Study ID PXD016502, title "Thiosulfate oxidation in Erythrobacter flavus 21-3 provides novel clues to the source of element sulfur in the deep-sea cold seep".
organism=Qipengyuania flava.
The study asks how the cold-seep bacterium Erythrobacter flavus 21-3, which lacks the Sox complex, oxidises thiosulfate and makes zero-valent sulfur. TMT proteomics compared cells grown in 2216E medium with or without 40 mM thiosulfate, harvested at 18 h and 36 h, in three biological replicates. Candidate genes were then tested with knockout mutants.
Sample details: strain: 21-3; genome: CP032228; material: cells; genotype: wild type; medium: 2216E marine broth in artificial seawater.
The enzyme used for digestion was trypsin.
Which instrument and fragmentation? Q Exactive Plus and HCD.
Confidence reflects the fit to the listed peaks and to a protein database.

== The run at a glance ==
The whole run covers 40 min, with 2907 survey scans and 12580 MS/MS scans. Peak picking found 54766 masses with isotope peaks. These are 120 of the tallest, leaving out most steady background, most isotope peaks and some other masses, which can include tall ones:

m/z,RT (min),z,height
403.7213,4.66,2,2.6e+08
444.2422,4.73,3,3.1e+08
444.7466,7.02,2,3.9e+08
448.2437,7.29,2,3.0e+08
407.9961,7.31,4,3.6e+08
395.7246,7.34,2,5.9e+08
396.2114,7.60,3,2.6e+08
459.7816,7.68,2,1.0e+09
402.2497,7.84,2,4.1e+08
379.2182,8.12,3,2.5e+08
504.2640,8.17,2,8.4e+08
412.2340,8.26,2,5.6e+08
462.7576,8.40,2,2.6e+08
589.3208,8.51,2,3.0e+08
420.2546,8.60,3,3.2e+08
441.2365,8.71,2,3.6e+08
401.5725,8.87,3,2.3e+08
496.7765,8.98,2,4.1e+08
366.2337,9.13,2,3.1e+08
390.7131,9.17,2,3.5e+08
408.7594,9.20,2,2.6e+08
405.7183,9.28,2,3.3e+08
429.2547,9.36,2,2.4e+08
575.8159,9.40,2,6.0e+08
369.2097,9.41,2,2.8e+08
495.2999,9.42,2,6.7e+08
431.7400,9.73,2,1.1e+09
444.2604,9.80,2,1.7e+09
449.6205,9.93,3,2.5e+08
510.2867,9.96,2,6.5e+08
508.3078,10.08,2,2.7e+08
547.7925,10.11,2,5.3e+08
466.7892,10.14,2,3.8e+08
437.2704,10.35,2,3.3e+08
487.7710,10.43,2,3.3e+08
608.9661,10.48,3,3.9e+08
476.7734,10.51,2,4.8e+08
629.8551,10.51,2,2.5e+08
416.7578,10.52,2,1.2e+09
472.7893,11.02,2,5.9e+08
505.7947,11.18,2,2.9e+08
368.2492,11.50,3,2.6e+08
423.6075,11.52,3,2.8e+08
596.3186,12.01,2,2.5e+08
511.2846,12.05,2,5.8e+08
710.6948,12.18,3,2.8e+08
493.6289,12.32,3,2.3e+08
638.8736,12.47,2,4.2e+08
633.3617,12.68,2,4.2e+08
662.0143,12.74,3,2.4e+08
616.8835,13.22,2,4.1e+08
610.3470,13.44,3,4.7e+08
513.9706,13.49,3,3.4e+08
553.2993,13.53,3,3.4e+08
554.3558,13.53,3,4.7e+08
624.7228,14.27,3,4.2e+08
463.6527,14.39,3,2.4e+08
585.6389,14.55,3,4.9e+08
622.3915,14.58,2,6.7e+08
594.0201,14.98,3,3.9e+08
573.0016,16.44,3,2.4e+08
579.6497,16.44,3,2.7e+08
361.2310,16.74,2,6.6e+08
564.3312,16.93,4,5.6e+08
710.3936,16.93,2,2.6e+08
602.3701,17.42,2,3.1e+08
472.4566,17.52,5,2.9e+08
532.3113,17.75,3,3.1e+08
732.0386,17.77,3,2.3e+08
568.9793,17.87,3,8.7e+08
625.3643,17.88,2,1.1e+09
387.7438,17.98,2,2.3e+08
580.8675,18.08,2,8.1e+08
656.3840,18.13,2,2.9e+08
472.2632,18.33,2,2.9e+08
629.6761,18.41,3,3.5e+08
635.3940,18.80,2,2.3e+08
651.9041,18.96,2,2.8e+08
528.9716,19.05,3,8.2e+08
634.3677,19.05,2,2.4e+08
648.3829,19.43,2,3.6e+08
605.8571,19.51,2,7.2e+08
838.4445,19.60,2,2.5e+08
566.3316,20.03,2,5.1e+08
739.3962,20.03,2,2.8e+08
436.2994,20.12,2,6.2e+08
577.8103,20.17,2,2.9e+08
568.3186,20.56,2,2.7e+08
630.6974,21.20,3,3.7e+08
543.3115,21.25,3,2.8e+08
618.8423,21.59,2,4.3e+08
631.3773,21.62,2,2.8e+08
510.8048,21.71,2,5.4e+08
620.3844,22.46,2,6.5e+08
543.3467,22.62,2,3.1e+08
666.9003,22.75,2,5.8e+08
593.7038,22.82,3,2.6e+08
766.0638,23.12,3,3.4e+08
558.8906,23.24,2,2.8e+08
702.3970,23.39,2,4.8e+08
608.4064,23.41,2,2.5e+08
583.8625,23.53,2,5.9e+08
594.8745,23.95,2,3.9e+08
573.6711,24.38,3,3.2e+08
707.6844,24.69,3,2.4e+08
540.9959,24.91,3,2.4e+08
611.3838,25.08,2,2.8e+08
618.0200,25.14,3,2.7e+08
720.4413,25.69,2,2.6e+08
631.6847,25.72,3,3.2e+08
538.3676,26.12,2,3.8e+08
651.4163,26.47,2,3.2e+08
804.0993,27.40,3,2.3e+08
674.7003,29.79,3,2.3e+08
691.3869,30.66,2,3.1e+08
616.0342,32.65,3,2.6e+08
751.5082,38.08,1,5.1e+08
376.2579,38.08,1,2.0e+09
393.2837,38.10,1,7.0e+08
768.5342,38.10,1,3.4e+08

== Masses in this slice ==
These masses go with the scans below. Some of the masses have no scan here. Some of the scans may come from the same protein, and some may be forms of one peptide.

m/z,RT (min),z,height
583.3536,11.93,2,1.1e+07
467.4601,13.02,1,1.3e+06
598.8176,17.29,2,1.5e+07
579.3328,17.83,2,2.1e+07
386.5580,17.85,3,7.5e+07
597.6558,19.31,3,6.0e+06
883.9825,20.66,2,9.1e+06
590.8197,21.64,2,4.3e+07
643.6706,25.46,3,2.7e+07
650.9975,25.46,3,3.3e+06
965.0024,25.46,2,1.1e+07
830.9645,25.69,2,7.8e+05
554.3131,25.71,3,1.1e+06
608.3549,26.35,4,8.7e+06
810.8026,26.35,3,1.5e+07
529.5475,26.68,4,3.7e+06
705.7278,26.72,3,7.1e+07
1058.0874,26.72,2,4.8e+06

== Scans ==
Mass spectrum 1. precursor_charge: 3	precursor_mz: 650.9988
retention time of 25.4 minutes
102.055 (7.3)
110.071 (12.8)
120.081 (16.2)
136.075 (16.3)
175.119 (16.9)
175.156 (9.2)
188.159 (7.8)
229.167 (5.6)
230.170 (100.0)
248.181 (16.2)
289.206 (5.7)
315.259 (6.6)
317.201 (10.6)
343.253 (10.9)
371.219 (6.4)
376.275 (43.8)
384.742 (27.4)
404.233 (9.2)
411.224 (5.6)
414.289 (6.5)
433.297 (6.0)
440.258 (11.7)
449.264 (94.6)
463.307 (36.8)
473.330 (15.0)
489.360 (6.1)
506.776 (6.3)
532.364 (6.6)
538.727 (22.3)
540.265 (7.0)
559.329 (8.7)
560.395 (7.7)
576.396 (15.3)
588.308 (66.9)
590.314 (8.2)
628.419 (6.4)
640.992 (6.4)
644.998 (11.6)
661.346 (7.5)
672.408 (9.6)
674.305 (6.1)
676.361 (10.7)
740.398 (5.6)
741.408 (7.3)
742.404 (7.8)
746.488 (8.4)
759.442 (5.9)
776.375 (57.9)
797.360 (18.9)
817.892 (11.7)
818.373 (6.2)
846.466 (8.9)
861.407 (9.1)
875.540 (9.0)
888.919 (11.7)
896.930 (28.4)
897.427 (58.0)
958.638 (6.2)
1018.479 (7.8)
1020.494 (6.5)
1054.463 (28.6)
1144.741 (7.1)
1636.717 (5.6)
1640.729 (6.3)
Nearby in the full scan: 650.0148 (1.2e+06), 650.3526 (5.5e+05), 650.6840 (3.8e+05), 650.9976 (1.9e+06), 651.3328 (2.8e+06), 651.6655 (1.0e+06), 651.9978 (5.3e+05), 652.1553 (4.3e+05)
Ions assigned:
376.28  y1 +K[TMT6plex]
463.31  y2 +S
576.40  y3 +I
746.49  y5 +GL
449.26  y6^2 +E[Cation:Na]
506.78  y7^2 +D
588.31  y8^2 +Y
817.89  y12^2
317.20  b1 +[TMT6plex]-S
404.23  b2 +S
590.31  b3 +W
661.35  b4 +A
776.38  b5 +D
1054.46  b7 +YD
440.26  y6-18^2
289.21  a1
645.00  p-18^3
136.08  Y immonium
230.17  whole tag
Proposed sequence: [TMT6plex]-SSWADYDEGLISK[TMT6plex] plus a sodium ion in place of a proton (+21.982 Da), site not determined (90%)
From: Glutamate dehydrogenase (D0Y83_03835, A0A5P6N955, Qipengyuania flava)

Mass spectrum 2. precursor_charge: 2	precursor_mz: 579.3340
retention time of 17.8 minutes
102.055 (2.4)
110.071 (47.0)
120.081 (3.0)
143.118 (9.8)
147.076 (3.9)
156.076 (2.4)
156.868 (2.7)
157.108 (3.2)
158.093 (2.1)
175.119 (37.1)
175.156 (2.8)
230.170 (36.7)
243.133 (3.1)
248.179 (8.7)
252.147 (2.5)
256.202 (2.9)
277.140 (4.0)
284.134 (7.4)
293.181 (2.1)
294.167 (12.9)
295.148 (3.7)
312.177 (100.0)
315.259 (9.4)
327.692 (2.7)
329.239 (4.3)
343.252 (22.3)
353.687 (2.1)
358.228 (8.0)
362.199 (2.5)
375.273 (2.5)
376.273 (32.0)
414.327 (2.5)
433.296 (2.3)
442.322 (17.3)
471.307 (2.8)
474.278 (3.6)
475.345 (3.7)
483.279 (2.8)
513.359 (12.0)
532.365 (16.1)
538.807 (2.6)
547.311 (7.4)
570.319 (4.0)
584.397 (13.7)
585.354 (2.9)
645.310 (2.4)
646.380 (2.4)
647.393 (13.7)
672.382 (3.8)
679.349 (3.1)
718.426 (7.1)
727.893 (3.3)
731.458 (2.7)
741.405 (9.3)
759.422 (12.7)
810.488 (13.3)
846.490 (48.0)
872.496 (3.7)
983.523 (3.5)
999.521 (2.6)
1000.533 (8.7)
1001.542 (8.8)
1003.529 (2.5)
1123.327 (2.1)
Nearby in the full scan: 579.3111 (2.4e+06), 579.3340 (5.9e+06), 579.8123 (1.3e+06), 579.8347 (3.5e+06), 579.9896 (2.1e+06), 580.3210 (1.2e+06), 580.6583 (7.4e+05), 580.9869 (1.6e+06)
Ions assigned:
175.12  y1 +R
312.18  y2 +H
645.31  y5 +AFD
343.25  b1 +[TMT6plex]-L
442.32  b2 +V
513.36  b3 +A
584.40  b4 +A
731.46  b5 +F
846.49  b6 +D
157.11  y1-18
158.09  y1-17
294.17  y2-18
295.15  y2-17
483.28  b7-18^2
315.26  a1
414.33  a2
110.07  H immonium
120.08  F immonium
230.17  whole tag
Proposed sequence: [TMT6plex]-LVAAFDHR (99%)
From: Glutamate dehydrogenase (D0Y83_03835, A0A5P6N955, Qipengyuania flava)

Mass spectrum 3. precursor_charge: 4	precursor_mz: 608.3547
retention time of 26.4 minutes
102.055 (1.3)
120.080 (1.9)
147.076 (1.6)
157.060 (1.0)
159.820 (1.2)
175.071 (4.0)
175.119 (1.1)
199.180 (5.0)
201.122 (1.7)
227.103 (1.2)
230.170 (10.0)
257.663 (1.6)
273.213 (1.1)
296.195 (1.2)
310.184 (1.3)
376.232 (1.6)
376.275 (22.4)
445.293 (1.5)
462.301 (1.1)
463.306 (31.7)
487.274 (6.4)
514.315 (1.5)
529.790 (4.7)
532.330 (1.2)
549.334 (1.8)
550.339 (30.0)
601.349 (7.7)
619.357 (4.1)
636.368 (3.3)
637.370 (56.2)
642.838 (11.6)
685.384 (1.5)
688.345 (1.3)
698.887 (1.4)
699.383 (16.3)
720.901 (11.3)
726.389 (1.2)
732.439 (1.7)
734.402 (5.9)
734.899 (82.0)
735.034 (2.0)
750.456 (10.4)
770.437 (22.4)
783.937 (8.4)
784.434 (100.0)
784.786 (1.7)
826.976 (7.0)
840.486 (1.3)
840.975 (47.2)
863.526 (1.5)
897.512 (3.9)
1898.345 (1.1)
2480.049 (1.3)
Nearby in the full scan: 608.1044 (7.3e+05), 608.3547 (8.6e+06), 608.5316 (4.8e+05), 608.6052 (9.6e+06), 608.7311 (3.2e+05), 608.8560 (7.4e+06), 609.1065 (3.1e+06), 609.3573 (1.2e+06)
Ions assigned:
376.28  y1 +K[TMT6plex]
463.31  y2 +S
550.34  y3 +S
637.37  y4 +S
750.46  y5 +L
487.27  b3 +[TMT6plex]-AAD
688.35  b6 +GSG
529.79  b9^2 +LTR
642.84  b11^2 +PE
699.38  b12^2 +L
734.90  b13^2 +A
784.43  b14^2 +V
840.98  b15^2 +L
897.51  b16^2 +L
445.29  y2-18
532.33  y3-18
619.36  y4-18
310.18  y4-18^2
732.44  y5-18
726.39  b13-17^2
273.21  a1
147.08  internal-SS-28
157.06  internal-SS-18
175.07  internal-SS
201.12  internal-LS
227.10  internal-PE
102.06  E immonium
230.17  whole tag
Proposed sequence: [TMT6plex]-AADGSGLTRPELAVLLSSSK[TMT6plex] (99%)
From: Glutamate dehydrogenase (D0Y83_03835, A0A5P6N955, Qipengyuania flava)

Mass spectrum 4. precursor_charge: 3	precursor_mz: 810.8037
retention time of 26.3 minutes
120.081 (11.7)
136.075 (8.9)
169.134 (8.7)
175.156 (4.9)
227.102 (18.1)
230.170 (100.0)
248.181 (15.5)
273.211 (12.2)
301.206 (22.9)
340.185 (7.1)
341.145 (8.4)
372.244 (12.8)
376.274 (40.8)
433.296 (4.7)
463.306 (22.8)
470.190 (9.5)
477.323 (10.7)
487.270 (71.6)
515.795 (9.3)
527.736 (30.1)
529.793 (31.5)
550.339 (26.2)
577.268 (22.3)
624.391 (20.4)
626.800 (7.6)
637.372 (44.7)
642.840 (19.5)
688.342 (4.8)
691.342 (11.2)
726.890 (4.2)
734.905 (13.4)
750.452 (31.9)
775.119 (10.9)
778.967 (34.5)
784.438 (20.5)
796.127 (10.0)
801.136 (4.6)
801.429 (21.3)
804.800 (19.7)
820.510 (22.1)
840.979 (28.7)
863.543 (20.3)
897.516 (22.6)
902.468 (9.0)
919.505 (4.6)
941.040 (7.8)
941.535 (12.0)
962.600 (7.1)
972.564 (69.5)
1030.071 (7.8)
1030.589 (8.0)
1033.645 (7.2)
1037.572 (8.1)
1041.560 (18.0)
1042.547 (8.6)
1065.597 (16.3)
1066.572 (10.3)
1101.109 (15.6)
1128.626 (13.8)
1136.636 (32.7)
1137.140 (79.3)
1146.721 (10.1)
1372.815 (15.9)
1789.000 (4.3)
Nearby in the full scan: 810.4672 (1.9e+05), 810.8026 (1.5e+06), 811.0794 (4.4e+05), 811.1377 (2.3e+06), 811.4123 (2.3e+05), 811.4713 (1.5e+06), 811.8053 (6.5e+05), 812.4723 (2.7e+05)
The same neutral mass as scan 3, in a different charge state and at about the same time. Shared peaks include that scan's b14^2, b15^2, b16^2, y1, y2, y3, y4 and y5.
Ions assigned:
376.27  y1 +K[TMT6plex]
463.31  y2 +S
550.34  y3 +S
637.37  y4 +S
750.45  y5 +L
863.54  y6 +L
962.60  y7 +V
1033.65  y8 +A
1146.72  y9 +L
1372.82  y11 +PE
972.56  y17^2
1030.07  y18^2 +D
1065.60  y19^2 +A
301.21  b1 +[TMT6plex]-A
372.24  b2 +A
487.27  b3 +D
688.34  b6 +GSG
801.43  b7 +L
902.47  b8 +T
529.79  b9^2 +R
642.84  b11^2 +PE
734.91  b13^2 +LA
784.44  b14^2 +V
840.98  b15^2 +L
897.52  b16^2 +L
941.04  b17^2 +S
1041.56  b9-17
273.21  a1
804.80  p-18^3
227.10  internal-PE
340.19  internal-PEL
230.17  whole tag
941.54  b17^2+i
Proposed sequence: [TMT6plex]-AADGSGLTRPELAVLLSSSK[TMT6plex] (99%)
From: Glutamate dehydrogenase (D0Y83_03835, A0A5P6N955, Qipengyuania flava)

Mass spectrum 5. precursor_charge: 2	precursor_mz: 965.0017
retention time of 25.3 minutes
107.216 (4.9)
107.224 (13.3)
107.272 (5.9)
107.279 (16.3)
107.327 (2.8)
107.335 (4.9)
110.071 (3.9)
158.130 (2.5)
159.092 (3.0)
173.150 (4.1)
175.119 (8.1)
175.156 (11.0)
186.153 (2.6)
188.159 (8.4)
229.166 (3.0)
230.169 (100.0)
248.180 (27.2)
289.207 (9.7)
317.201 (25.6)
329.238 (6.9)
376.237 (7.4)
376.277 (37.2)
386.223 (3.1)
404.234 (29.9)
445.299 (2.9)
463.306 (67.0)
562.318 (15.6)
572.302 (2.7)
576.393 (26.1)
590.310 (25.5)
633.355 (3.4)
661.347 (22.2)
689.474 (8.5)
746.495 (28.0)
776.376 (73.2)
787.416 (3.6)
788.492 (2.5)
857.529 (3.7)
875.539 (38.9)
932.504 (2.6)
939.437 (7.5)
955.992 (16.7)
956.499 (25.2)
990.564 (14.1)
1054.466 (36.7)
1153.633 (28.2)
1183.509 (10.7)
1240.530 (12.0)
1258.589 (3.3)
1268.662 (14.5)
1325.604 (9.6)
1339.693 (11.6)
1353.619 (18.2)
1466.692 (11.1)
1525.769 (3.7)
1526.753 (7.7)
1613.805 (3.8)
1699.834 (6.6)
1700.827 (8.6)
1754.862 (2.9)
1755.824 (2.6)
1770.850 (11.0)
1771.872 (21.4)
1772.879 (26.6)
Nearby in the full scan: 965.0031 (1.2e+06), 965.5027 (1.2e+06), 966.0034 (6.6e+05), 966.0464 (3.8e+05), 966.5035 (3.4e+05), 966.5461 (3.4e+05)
Compared with scan 1, the neutral mass is about 21.99 Da lighter. The peaks in common include scan 1's b3, b4, b5, b7, y1, y2, y3 and y5.
Ions assigned:
376.28  y1 +K[TMT6plex]
463.31  y2 +S
576.39  y3 +I
689.47  y4 +L
746.50  y5 +G
875.54  y6 +E
990.56  y7 +D
1153.63  y8 +Y
1268.66  y9 +D
1339.69  y10 +A
1525.77  y11 +W
317.20  b1 +[TMT6plex]-S
404.23  b2 +S
590.31  b3 +W
661.35  b4 +A
776.38  b5 +D
939.44  b6 +Y
1054.47  b7 +D
1183.51  b8 +E
1240.53  b9 +G
1353.62  b10 +L
1466.69  b11 +I
445.30  y2-18
857.53  y6-18
386.22  b2-18
572.30  b3-18
289.21  a1
376.24  a2
562.32  a3
633.36  a4
955.99  p-18^2
159.09  W immonium
230.17  whole tag
956.50  p-18^2+i
Proposed sequence: [TMT6plex]-SSWADYDEGLISK[TMT6plex] (99%)
From: Glutamate dehydrogenase (D0Y83_03835, A0A5P6N955, Qipengyuania flava)

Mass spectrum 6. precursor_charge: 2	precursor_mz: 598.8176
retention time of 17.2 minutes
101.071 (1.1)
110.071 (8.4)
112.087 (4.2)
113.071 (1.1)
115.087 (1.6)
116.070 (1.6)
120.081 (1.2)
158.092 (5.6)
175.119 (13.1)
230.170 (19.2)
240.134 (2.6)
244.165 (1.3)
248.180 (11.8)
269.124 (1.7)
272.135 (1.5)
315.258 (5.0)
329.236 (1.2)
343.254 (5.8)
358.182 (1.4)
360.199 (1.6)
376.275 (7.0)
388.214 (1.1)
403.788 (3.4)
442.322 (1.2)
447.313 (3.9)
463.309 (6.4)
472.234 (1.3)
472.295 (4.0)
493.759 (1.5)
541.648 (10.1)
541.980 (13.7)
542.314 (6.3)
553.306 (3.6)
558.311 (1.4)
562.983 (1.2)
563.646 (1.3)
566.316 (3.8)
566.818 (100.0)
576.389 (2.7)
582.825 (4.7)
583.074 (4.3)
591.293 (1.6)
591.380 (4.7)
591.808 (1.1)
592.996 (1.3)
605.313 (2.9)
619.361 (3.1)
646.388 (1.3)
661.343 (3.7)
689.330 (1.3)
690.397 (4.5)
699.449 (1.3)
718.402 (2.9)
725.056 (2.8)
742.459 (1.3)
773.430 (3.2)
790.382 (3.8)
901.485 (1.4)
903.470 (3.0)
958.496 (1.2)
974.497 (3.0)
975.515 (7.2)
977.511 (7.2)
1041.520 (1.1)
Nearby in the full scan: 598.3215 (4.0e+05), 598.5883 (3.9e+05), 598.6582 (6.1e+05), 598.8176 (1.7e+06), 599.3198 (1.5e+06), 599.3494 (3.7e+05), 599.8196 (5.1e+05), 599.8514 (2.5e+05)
Ions assigned:
175.12  y1 +R
360.20  y4 +AGG
343.25  b1 +[TMT6plex]-I
472.30  b2 +E
619.36  b3 +F
690.40  b4 +A
158.09  y1-17
272.14  y3-17
661.34  y7-64
790.38  y8-64
315.26  a1
566.82  p-64^2
112.09  R-17 immonium
120.08  F immonium
230.17  whole tag
Proposed sequence: [TMT6plex]-IEFAM[Oxidation]AGGR (90%)
From: Glutamate dehydrogenase (D0Y83_03835, A0A5P6N955, Qipengyuania flava)

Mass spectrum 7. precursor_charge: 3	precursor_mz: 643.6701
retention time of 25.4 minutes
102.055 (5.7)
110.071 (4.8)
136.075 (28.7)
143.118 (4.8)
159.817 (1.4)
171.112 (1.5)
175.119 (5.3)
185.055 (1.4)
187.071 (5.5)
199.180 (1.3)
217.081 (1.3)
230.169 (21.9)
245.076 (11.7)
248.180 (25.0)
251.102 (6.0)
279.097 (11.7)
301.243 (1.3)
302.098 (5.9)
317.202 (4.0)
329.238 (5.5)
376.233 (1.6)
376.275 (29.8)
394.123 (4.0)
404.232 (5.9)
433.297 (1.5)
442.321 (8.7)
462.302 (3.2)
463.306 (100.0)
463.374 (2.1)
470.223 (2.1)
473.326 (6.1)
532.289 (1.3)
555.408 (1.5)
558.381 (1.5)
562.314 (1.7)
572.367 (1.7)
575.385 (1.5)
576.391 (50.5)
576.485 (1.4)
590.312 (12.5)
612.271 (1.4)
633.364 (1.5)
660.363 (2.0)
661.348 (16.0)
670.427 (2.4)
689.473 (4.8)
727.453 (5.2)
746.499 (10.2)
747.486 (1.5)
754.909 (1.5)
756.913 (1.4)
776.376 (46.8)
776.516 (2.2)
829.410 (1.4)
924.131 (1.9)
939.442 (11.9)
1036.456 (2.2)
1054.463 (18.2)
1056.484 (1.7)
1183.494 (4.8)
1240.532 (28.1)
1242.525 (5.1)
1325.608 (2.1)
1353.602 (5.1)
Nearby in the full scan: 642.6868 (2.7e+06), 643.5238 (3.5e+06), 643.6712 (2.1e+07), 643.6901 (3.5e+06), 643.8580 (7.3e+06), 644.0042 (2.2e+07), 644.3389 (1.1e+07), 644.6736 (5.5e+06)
Same neutral mass as scan 5, at another charge and at about the same time. Recurring here: that scan's b8, b9, b10, y1, y2, y3, y4 and y5.
Ions assigned:
376.28  y1 +K[TMT6plex]
463.31  y2 +S
576.39  y3 +I
689.47  y4 +L
746.50  y5 +G
317.20  b1 +[TMT6plex]-S
404.23  b2 +S
590.31  b3 +W
661.35  b4 +A
776.38  b5 +D
939.44  b6 +Y
1054.46  b7 +D
1183.49  b8 +E
1240.53  b9 +G
1353.60  b10 +L
558.38  y3-18
1036.46  b7-18
376.23  a2
562.31  a3
143.12  internal-GL-28
171.11  internal-GL
187.07  internal-AD
217.08  internal-DE-28
245.08  internal-DE
251.10  internal-DY-28
279.10  internal-DY
302.10  internal-DEG
394.12  internal-DYD
102.06  E immonium
136.08  Y immonium
230.17  whole tag
Proposed sequence: [TMT6plex]-SSWADYDEGLISK[TMT6plex] (99%)
From: Glutamate dehydrogenase (D0Y83_03835, A0A5P6N955, Qipengyuania flava)

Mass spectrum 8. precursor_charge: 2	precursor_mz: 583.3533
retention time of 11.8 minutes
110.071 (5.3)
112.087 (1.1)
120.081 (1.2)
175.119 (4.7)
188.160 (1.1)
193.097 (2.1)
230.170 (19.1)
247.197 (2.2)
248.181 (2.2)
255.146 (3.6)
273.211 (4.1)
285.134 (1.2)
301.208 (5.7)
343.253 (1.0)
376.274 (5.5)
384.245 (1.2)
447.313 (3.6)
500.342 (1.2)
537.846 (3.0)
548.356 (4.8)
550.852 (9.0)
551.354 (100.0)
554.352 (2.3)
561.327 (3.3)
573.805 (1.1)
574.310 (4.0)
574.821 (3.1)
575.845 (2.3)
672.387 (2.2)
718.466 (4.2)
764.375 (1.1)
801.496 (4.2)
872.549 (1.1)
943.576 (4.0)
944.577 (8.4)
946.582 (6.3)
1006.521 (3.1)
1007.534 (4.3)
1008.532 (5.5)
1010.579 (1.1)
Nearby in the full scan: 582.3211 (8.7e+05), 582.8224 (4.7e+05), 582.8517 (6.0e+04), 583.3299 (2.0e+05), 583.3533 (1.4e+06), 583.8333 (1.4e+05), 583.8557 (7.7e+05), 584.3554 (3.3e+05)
Ions assigned:
376.27  y1 +K[TMT6plex]
447.31  y2 +A
548.36  y3 +T
718.47  y5 +GI
301.21  b1 +[TMT6plex]-A
384.25  b2-64
554.35  b4-64
273.21  a1
551.35  p-64^2
230.17  whole tag
Proposed sequence: [TMT6plex]-AM[Oxidation]GITAK[TMT6plex] (90%)
From: Glutamate dehydrogenase (D0Y83_03835, A0A5P6N955, Qipengyuania flava)

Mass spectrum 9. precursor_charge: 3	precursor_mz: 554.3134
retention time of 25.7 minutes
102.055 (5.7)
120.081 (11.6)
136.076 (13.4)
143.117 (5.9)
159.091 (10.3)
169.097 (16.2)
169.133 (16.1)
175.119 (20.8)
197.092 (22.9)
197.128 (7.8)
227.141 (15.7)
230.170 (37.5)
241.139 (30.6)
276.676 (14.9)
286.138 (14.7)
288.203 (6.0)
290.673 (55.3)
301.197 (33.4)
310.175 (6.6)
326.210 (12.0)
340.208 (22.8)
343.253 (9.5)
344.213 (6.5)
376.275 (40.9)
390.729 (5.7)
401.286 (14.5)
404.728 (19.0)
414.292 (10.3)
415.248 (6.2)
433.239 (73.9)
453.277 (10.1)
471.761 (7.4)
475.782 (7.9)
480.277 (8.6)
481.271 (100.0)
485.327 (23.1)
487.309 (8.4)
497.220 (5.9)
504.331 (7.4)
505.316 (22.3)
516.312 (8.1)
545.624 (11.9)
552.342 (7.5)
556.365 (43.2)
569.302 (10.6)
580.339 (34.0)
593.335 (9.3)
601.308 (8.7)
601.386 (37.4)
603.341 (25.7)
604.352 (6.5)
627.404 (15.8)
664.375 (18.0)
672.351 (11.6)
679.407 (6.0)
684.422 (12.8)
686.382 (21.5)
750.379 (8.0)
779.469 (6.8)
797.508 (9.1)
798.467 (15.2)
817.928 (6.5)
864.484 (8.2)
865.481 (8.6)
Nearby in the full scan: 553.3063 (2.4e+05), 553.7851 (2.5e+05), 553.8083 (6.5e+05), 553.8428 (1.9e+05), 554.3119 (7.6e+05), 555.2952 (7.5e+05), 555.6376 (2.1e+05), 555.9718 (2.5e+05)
Ions assigned:
175.12  y1 +R
288.20  y2 +L
401.29  y3 +I
516.31  y4 +D
603.34  y5 +S
750.38  y6 +M[Oxidation]
343.25  b1 +[TMT6plex]-I
414.29  b2 +A
485.33  b3 +A
556.37  b4 +A
627.40  b5 +A
684.42  b6 +G
798.47  b7 +N
686.38  y6-64
230.17  whole tag
Proposed sequence: [TMT6plex]-IAAAAGNLM[Oxidation]SDILR (99%)
From: Glutamate dehydrogenase (D0Y83_03835, A0A5P6N955, Qipengyuania flava)

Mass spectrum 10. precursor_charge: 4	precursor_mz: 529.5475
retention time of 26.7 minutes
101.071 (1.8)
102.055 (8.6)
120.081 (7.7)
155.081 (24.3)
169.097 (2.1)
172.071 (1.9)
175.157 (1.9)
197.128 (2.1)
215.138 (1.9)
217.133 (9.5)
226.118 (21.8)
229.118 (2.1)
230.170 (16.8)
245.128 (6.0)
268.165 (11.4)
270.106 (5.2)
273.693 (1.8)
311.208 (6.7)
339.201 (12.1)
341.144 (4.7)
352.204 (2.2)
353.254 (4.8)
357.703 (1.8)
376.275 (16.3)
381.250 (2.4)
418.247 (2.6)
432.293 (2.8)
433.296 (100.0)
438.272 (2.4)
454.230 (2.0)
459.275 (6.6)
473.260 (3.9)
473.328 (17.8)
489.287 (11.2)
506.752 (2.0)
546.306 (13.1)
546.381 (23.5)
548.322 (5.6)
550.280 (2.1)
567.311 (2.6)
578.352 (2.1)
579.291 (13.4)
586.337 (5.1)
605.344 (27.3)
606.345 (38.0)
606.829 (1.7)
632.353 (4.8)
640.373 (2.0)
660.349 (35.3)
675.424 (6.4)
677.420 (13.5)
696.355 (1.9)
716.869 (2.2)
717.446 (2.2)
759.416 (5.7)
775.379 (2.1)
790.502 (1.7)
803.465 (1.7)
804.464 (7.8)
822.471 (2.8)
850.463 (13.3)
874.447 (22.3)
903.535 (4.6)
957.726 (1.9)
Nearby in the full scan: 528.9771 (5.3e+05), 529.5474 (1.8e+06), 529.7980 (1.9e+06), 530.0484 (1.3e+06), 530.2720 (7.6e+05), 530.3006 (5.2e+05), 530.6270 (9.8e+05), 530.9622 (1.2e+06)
Ions assigned:
376.28  y1 +K[TMT6plex]
433.30  y2 +G
546.38  y3 +I
273.69  y3^2
675.42  y4 +E
804.46  y5 +E
903.54  y6 +V
418.25  b2 +[TMT6plex]-TS
489.29  b3 +A
546.31  b4 +G
660.35  b5 +N
759.42  b6 +V
874.45  b7 +D
632.35  a5
155.08  internal-PG
172.07  internal-GN
226.12  internal-PGA
229.12  internal-VE
270.11  internal-DPG
339.20  internal-PGAL
341.14  internal-DPGA
438.27  internal-PGALV
567.31  internal-PGALVE
102.06  E immonium
230.17  whole tag
Proposed sequence: [TMT6plex]-TSAGNVDPGALVEEIGK[TMT6plex] (99%)
From: Glutamate dehydrogenase (D0Y83_03835, A0A5P6N955, Qipengyuania flava)

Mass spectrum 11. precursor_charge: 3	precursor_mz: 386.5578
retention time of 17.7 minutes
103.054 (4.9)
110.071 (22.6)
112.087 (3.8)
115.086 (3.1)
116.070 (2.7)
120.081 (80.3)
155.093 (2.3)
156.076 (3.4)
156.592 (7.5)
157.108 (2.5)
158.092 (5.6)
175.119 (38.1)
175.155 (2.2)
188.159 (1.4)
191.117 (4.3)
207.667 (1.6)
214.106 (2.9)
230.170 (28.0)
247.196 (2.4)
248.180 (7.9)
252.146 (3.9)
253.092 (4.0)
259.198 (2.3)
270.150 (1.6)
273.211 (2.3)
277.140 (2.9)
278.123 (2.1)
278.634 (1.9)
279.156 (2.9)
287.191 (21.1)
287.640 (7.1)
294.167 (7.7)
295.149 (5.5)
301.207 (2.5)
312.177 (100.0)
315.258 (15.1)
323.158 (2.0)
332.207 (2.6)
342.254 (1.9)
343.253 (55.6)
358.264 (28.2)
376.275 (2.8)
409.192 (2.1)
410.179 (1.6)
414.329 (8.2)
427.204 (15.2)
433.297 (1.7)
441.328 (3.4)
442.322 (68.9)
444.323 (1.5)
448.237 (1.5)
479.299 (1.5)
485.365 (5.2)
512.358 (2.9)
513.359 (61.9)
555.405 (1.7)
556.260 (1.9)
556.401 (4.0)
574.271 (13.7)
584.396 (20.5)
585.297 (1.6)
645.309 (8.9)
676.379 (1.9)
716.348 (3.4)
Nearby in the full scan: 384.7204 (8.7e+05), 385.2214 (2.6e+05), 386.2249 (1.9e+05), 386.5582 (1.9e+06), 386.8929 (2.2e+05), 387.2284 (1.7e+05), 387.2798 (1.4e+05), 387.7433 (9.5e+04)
Same neutral mass as scan 2, at another charge and at about the same time. Recurring here: that scan's b1, b2, b3, b4, y1, y2 and y5.
Ions assigned:
175.12  y1 +R
312.18  y2 +H
156.59  y2^2
427.20  y3 +D
214.11  y3^2
574.27  y4 +F
287.64  y4^2
645.31  y5 +A
323.16  y5^2
716.35  y6 +A
343.25  b1 +[TMT6plex]-L
442.32  b2 +V
513.36  b3 +A
584.40  b4 +A
157.11  y1-18
158.09  y1-17
294.17  y2-18
295.15  y2-17
409.19  y3-18
410.18  y3-17
556.26  y4-18
278.63  y4-18^2
315.26  a1
414.33  a2
485.37  a3
556.40  a4
253.09  internal-DH
110.07  H immonium
112.09  R-17 immonium
120.08  F immonium
230.17  whole tag
Proposed sequence: [TMT6plex]-LVAAFDHR (99%)
From: Glutamate dehydrogenase (D0Y83_03835, A0A5P6N955, Qipengyuania flava)

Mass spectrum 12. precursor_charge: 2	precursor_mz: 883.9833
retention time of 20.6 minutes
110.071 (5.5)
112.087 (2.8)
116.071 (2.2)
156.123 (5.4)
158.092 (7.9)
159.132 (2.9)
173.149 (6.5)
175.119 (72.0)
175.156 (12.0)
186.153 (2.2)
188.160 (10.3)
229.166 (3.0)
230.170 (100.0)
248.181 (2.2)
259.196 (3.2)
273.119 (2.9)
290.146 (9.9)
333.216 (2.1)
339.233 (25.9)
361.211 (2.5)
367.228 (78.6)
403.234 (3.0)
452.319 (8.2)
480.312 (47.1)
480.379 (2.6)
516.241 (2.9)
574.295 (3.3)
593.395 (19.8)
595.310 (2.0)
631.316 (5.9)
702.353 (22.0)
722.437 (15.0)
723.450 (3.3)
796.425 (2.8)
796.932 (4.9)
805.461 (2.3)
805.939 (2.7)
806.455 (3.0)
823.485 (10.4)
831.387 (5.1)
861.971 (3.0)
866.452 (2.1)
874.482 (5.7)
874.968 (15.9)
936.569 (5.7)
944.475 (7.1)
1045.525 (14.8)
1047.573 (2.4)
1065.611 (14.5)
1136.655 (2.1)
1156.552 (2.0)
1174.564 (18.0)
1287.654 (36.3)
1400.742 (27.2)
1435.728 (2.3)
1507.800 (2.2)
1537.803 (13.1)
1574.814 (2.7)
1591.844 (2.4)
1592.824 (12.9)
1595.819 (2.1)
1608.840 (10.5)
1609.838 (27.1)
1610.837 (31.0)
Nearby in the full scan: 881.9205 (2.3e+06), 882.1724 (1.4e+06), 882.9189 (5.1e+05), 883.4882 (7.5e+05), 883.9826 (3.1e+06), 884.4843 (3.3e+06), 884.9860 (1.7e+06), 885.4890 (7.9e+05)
Ions assigned:
175.12  y1 +R
290.15  y2 +D
403.23  y3 +L
574.30  y5 +GN
631.32  y6 +G
702.35  y7 +A
831.39  y8 +E
944.48  y9 +L
1045.53  y10 +T
1174.56  y11 +E
1287.65  y12 +I
1400.74  y13 +I
367.23  b1 +[TMT6plex]-H
480.31  b2 +I
593.40  b3 +I
722.44  b4 +E
823.49  b5 +T
936.57  b6 +L
1065.61  b7 +E
1136.66  b8 +A
796.93  b13^2
158.09  y1-17
273.12  y2-17
1156.55  y11-18
339.23  a1
452.32  a2
874.97  p-18^2
110.07  H immonium
112.09  R-17 immonium
230.17  whole tag
Proposed sequence: [TMT6plex]-HIIETLEAGGNLDR (99%)
From: Glutamate dehydrogenase (D0Y83_03835, A0A5P6N955, Qipengyuania flava)

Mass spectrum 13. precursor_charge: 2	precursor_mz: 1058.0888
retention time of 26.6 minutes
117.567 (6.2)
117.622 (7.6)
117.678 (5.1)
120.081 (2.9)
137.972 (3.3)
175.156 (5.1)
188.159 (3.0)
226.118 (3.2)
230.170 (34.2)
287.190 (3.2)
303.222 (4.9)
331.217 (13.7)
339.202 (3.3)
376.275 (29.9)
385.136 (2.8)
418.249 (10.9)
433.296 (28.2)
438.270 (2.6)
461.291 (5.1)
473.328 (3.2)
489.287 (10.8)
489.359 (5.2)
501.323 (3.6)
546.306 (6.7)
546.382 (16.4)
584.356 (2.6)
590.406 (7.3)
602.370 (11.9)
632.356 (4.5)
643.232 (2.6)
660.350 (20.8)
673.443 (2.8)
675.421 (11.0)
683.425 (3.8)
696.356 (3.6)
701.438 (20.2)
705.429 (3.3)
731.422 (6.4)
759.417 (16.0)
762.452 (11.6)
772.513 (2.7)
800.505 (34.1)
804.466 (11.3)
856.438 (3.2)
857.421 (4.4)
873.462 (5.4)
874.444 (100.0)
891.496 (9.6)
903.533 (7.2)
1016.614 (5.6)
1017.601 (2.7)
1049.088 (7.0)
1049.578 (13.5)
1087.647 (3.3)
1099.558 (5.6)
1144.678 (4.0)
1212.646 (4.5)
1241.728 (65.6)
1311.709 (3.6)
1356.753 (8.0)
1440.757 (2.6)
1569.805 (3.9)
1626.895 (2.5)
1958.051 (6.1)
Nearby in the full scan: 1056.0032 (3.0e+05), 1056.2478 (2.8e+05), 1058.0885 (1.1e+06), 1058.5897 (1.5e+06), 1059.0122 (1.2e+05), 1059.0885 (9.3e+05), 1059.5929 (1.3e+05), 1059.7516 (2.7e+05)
The same neutral mass as scan 10, at another charge and at about the same time. Shared peaks include that scan's b6, b7, y1, y2, y3, y4, y5 and y6.
Ions assigned:
376.28  y1 +K[TMT6plex]
433.30  y2 +G
546.38  y3 +I
675.42  y4 +E
804.47  y5 +E
903.53  y6 +V
1016.61  y7 +L
1087.65  y8 +A
1144.68  y9 +G
1241.73  y10 +P
1356.75  y11 +D
1626.90  y14 +GNV
331.22  b1 +[TMT6plex]-T
418.25  b2 +S
489.29  b3 +A
546.31  b4 +G
660.35  b5 +N
759.42  b6 +V
874.44  b7 +D
1099.56  b10 +PGA
1212.65  b11 +L
1311.71  b12 +V
1440.76  b13 +E
1569.81  b14 +E
856.44  b7-18
857.42  b7-17
303.22  a1
461.29  a3
632.36  a5
731.42  a6
1049.09  p-18^2
1049.58  p-17^2
226.12  internal-PGA
339.20  internal-PGAL
438.27  internal-PGALV
230.17  whole tag
Proposed sequence: [TMT6plex]-TSAGNVDPGALVEEIGK[TMT6plex] (99%)
From: Glutamate dehydrogenase (D0Y83_03835, A0A5P6N955, Qipengyuania flava)

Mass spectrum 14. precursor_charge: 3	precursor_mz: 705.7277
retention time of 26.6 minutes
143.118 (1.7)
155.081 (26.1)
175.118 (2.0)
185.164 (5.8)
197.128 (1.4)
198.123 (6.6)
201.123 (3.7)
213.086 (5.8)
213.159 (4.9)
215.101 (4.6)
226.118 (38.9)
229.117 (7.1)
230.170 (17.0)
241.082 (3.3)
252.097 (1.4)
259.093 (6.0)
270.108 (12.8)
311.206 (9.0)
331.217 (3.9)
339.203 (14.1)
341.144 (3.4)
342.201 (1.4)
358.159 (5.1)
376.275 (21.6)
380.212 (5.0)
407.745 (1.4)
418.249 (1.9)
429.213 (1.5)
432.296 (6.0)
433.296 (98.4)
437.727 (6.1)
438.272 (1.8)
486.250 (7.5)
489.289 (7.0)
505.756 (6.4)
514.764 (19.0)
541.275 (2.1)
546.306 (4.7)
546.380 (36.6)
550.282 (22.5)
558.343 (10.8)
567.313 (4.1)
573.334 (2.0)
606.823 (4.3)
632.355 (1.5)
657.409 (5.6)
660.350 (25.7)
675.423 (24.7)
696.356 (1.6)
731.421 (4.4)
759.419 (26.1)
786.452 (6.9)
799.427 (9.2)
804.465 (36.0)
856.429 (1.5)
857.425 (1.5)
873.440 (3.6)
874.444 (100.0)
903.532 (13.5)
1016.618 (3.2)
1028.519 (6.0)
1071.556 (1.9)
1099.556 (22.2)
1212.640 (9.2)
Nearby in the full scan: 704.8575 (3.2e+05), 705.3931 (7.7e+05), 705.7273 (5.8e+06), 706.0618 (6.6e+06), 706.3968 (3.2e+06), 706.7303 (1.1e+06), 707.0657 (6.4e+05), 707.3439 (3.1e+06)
Same neutral mass as scan 10, in a different charge state and at about the same time. The peaks in common include scan 10's b6, b7, y1, y2, y3, y4, y5 and y6.
Ions assigned:
376.28  y1 +K[TMT6plex]
433.30  y2 +G
546.38  y3 +I
675.42  y4 +E
804.47  y5 +E
903.53  y6 +V
1016.62  y7 +L
331.22  b1 +[TMT6plex]-T
418.25  b2 +S
489.29  b3 +A
546.31  b4 +G
660.35  b5 +N
759.42  b6 +V
874.44  b7 +D
1028.52  b9 +PG
1099.56  b10 +A
1212.64  b11 +L
657.41  y4-18
786.45  y5-18
856.43  b7-18
857.43  b7-17
632.36  a5
731.42  a6
1071.56  a10
155.08  internal-PG
185.16  internal-LV-28
201.12  internal-VE-28
213.09  internal-DP
213.16  internal-LV
215.10  internal-VD
226.12  internal-PGA
229.12  internal-VE
241.08  internal-EE-18
259.09  internal-EE
270.11  internal-DPG
339.20  internal-PGAL
341.14  internal-DPGA
342.20  internal-LVE
358.16  internal-VEE
438.27  internal-PGALV
567.31  internal-PGALVE
230.17  whole tag
Proposed sequence: [TMT6plex]-TSAGNVDPGALVEEIGK[TMT6plex] (99%)
From: Glutamate dehydrogenase (D0Y83_03835, A0A5P6N955, Qipengyuania flava)

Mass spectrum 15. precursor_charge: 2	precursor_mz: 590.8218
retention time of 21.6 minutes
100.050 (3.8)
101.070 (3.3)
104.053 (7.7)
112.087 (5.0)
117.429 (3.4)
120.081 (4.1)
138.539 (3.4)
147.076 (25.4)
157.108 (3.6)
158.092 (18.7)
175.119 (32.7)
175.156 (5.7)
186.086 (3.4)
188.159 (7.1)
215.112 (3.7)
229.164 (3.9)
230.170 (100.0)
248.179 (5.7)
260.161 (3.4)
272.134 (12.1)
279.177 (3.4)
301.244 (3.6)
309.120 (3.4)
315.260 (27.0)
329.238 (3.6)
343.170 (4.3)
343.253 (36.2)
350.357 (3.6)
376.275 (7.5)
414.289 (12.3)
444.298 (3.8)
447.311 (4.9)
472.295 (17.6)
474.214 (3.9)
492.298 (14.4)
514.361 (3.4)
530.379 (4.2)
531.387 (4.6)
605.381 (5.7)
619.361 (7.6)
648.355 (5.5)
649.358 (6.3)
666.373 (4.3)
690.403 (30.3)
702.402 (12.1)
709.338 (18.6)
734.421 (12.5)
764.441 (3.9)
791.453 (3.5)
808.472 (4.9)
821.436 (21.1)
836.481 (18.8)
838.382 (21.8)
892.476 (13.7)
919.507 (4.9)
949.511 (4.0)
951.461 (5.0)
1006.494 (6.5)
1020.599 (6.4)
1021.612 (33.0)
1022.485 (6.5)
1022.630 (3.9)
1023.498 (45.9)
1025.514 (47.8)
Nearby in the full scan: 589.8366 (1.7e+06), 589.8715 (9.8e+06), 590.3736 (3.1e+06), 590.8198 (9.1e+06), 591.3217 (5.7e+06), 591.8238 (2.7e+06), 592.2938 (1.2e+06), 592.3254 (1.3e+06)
Relative to scan 6, the neutral mass is about 15.99 Da lighter. The peaks in common include scan 6's b1, b2, b3, b4 and y1.
Ions assigned:
175.12  y1 +R
709.34  y7
838.38  y8 +E
343.25  b1 +[TMT6plex]-I
472.30  b2 +E
619.36  b3 +F
690.40  b4 +A
821.44  b5 +M
892.48  b6 +A
949.51  b7 +G
157.11  y1-18
158.09  y1-17
215.11  y2-17
272.13  y3-17
343.17  y4-17
474.21  y5-17
315.26  a1
444.30  a2
186.09  internal-AGG
104.05  M immonium
112.09  R-17 immonium
120.08  F immonium
230.17  whole tag
Proposed sequence: [TMT6plex]-IEFAMAGGR (99%)
From: Glutamate dehydrogenase (D0Y83_03835, A0A5P6N955, Qipengyuania flava)

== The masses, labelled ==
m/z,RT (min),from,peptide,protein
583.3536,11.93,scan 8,[TMT6plex]-AM[Oxidation]GITAK[TMT6plex],Glutamate dehydrogenase (A0A5P6N955)
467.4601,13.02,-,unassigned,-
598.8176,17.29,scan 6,[TMT6plex]-IEFAM[Oxidation]AGGR,Glutamate dehydrogenase (A0A5P6N955)
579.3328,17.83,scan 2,[TMT6plex]-LVAAFDHR,Glutamate dehydrogenase (A0A5P6N955)
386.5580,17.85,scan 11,[TMT6plex]-LVAAFDHR,Glutamate dehydrogenase (A0A5P6N955)
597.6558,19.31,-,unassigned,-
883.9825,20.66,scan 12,[TMT6plex]-HIIETLEAGGNLDR,Glutamate dehydrogenase (A0A5P6N955)
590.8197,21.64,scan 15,[TMT6plex]-IEFAMAGGR,Glutamate dehydrogenase (A0A5P6N955)
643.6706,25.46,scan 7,[TMT6plex]-SSWADYDEGLISK[TMT6plex],Glutamate dehydrogenase (A0A5P6N955)
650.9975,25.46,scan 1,"[TMT6plex]-SSWADYDEGLISK[TMT6plex] and a sodium ion in place of a proton (+21.982 Da), position not fixed by the fragments",Glutamate dehydrogenase (A0A5P6N955)
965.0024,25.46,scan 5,[TMT6plex]-SSWADYDEGLISK[TMT6plex],Glutamate dehydrogenase (A0A5P6N955)
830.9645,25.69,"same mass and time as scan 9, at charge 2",[TMT6plex]-IAAAAGNLM[Oxidation]SDILR,Glutamate dehydrogenase (A0A5P6N955)
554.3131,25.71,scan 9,[TMT6plex]-IAAAAGNLM[Oxidation]SDILR,Glutamate dehydrogenase (A0A5P6N955)
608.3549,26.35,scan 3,[TMT6plex]-AADGSGLTRPELAVLLSSSK[TMT6plex],Glutamate dehydrogenase (A0A5P6N955)
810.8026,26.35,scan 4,[TMT6plex]-AADGSGLTRPELAVLLSSSK[TMT6plex],Glutamate dehydrogenase (A0A5P6N955)
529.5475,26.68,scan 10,[TMT6plex]-TSAGNVDPGALVEEIGK[TMT6plex],Glutamate dehydrogenase (A0A5P6N955)
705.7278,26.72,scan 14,[TMT6plex]-TSAGNVDPGALVEEIGK[TMT6plex],Glutamate dehydrogenase (A0A5P6N955)
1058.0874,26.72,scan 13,[TMT6plex]-TSAGNVDPGALVEEIGK[TMT6plex],Glutamate dehydrogenase (A0A5P6N955)

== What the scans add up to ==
- Scans 1, 2, 3, 4, 5, 6, 7, 8, 9, 10, 11, 12, 13, 14 and 15: 8 peptides of Glutamate dehydrogenase (D0Y83_03835, A0A5P6N955, Qipengyuania flava). These scans cover residues 905-911, 958-965, 991-1003, 1102-1110, 1191-1204, 1219-1238 and 1354-1384 of its 1562 residues.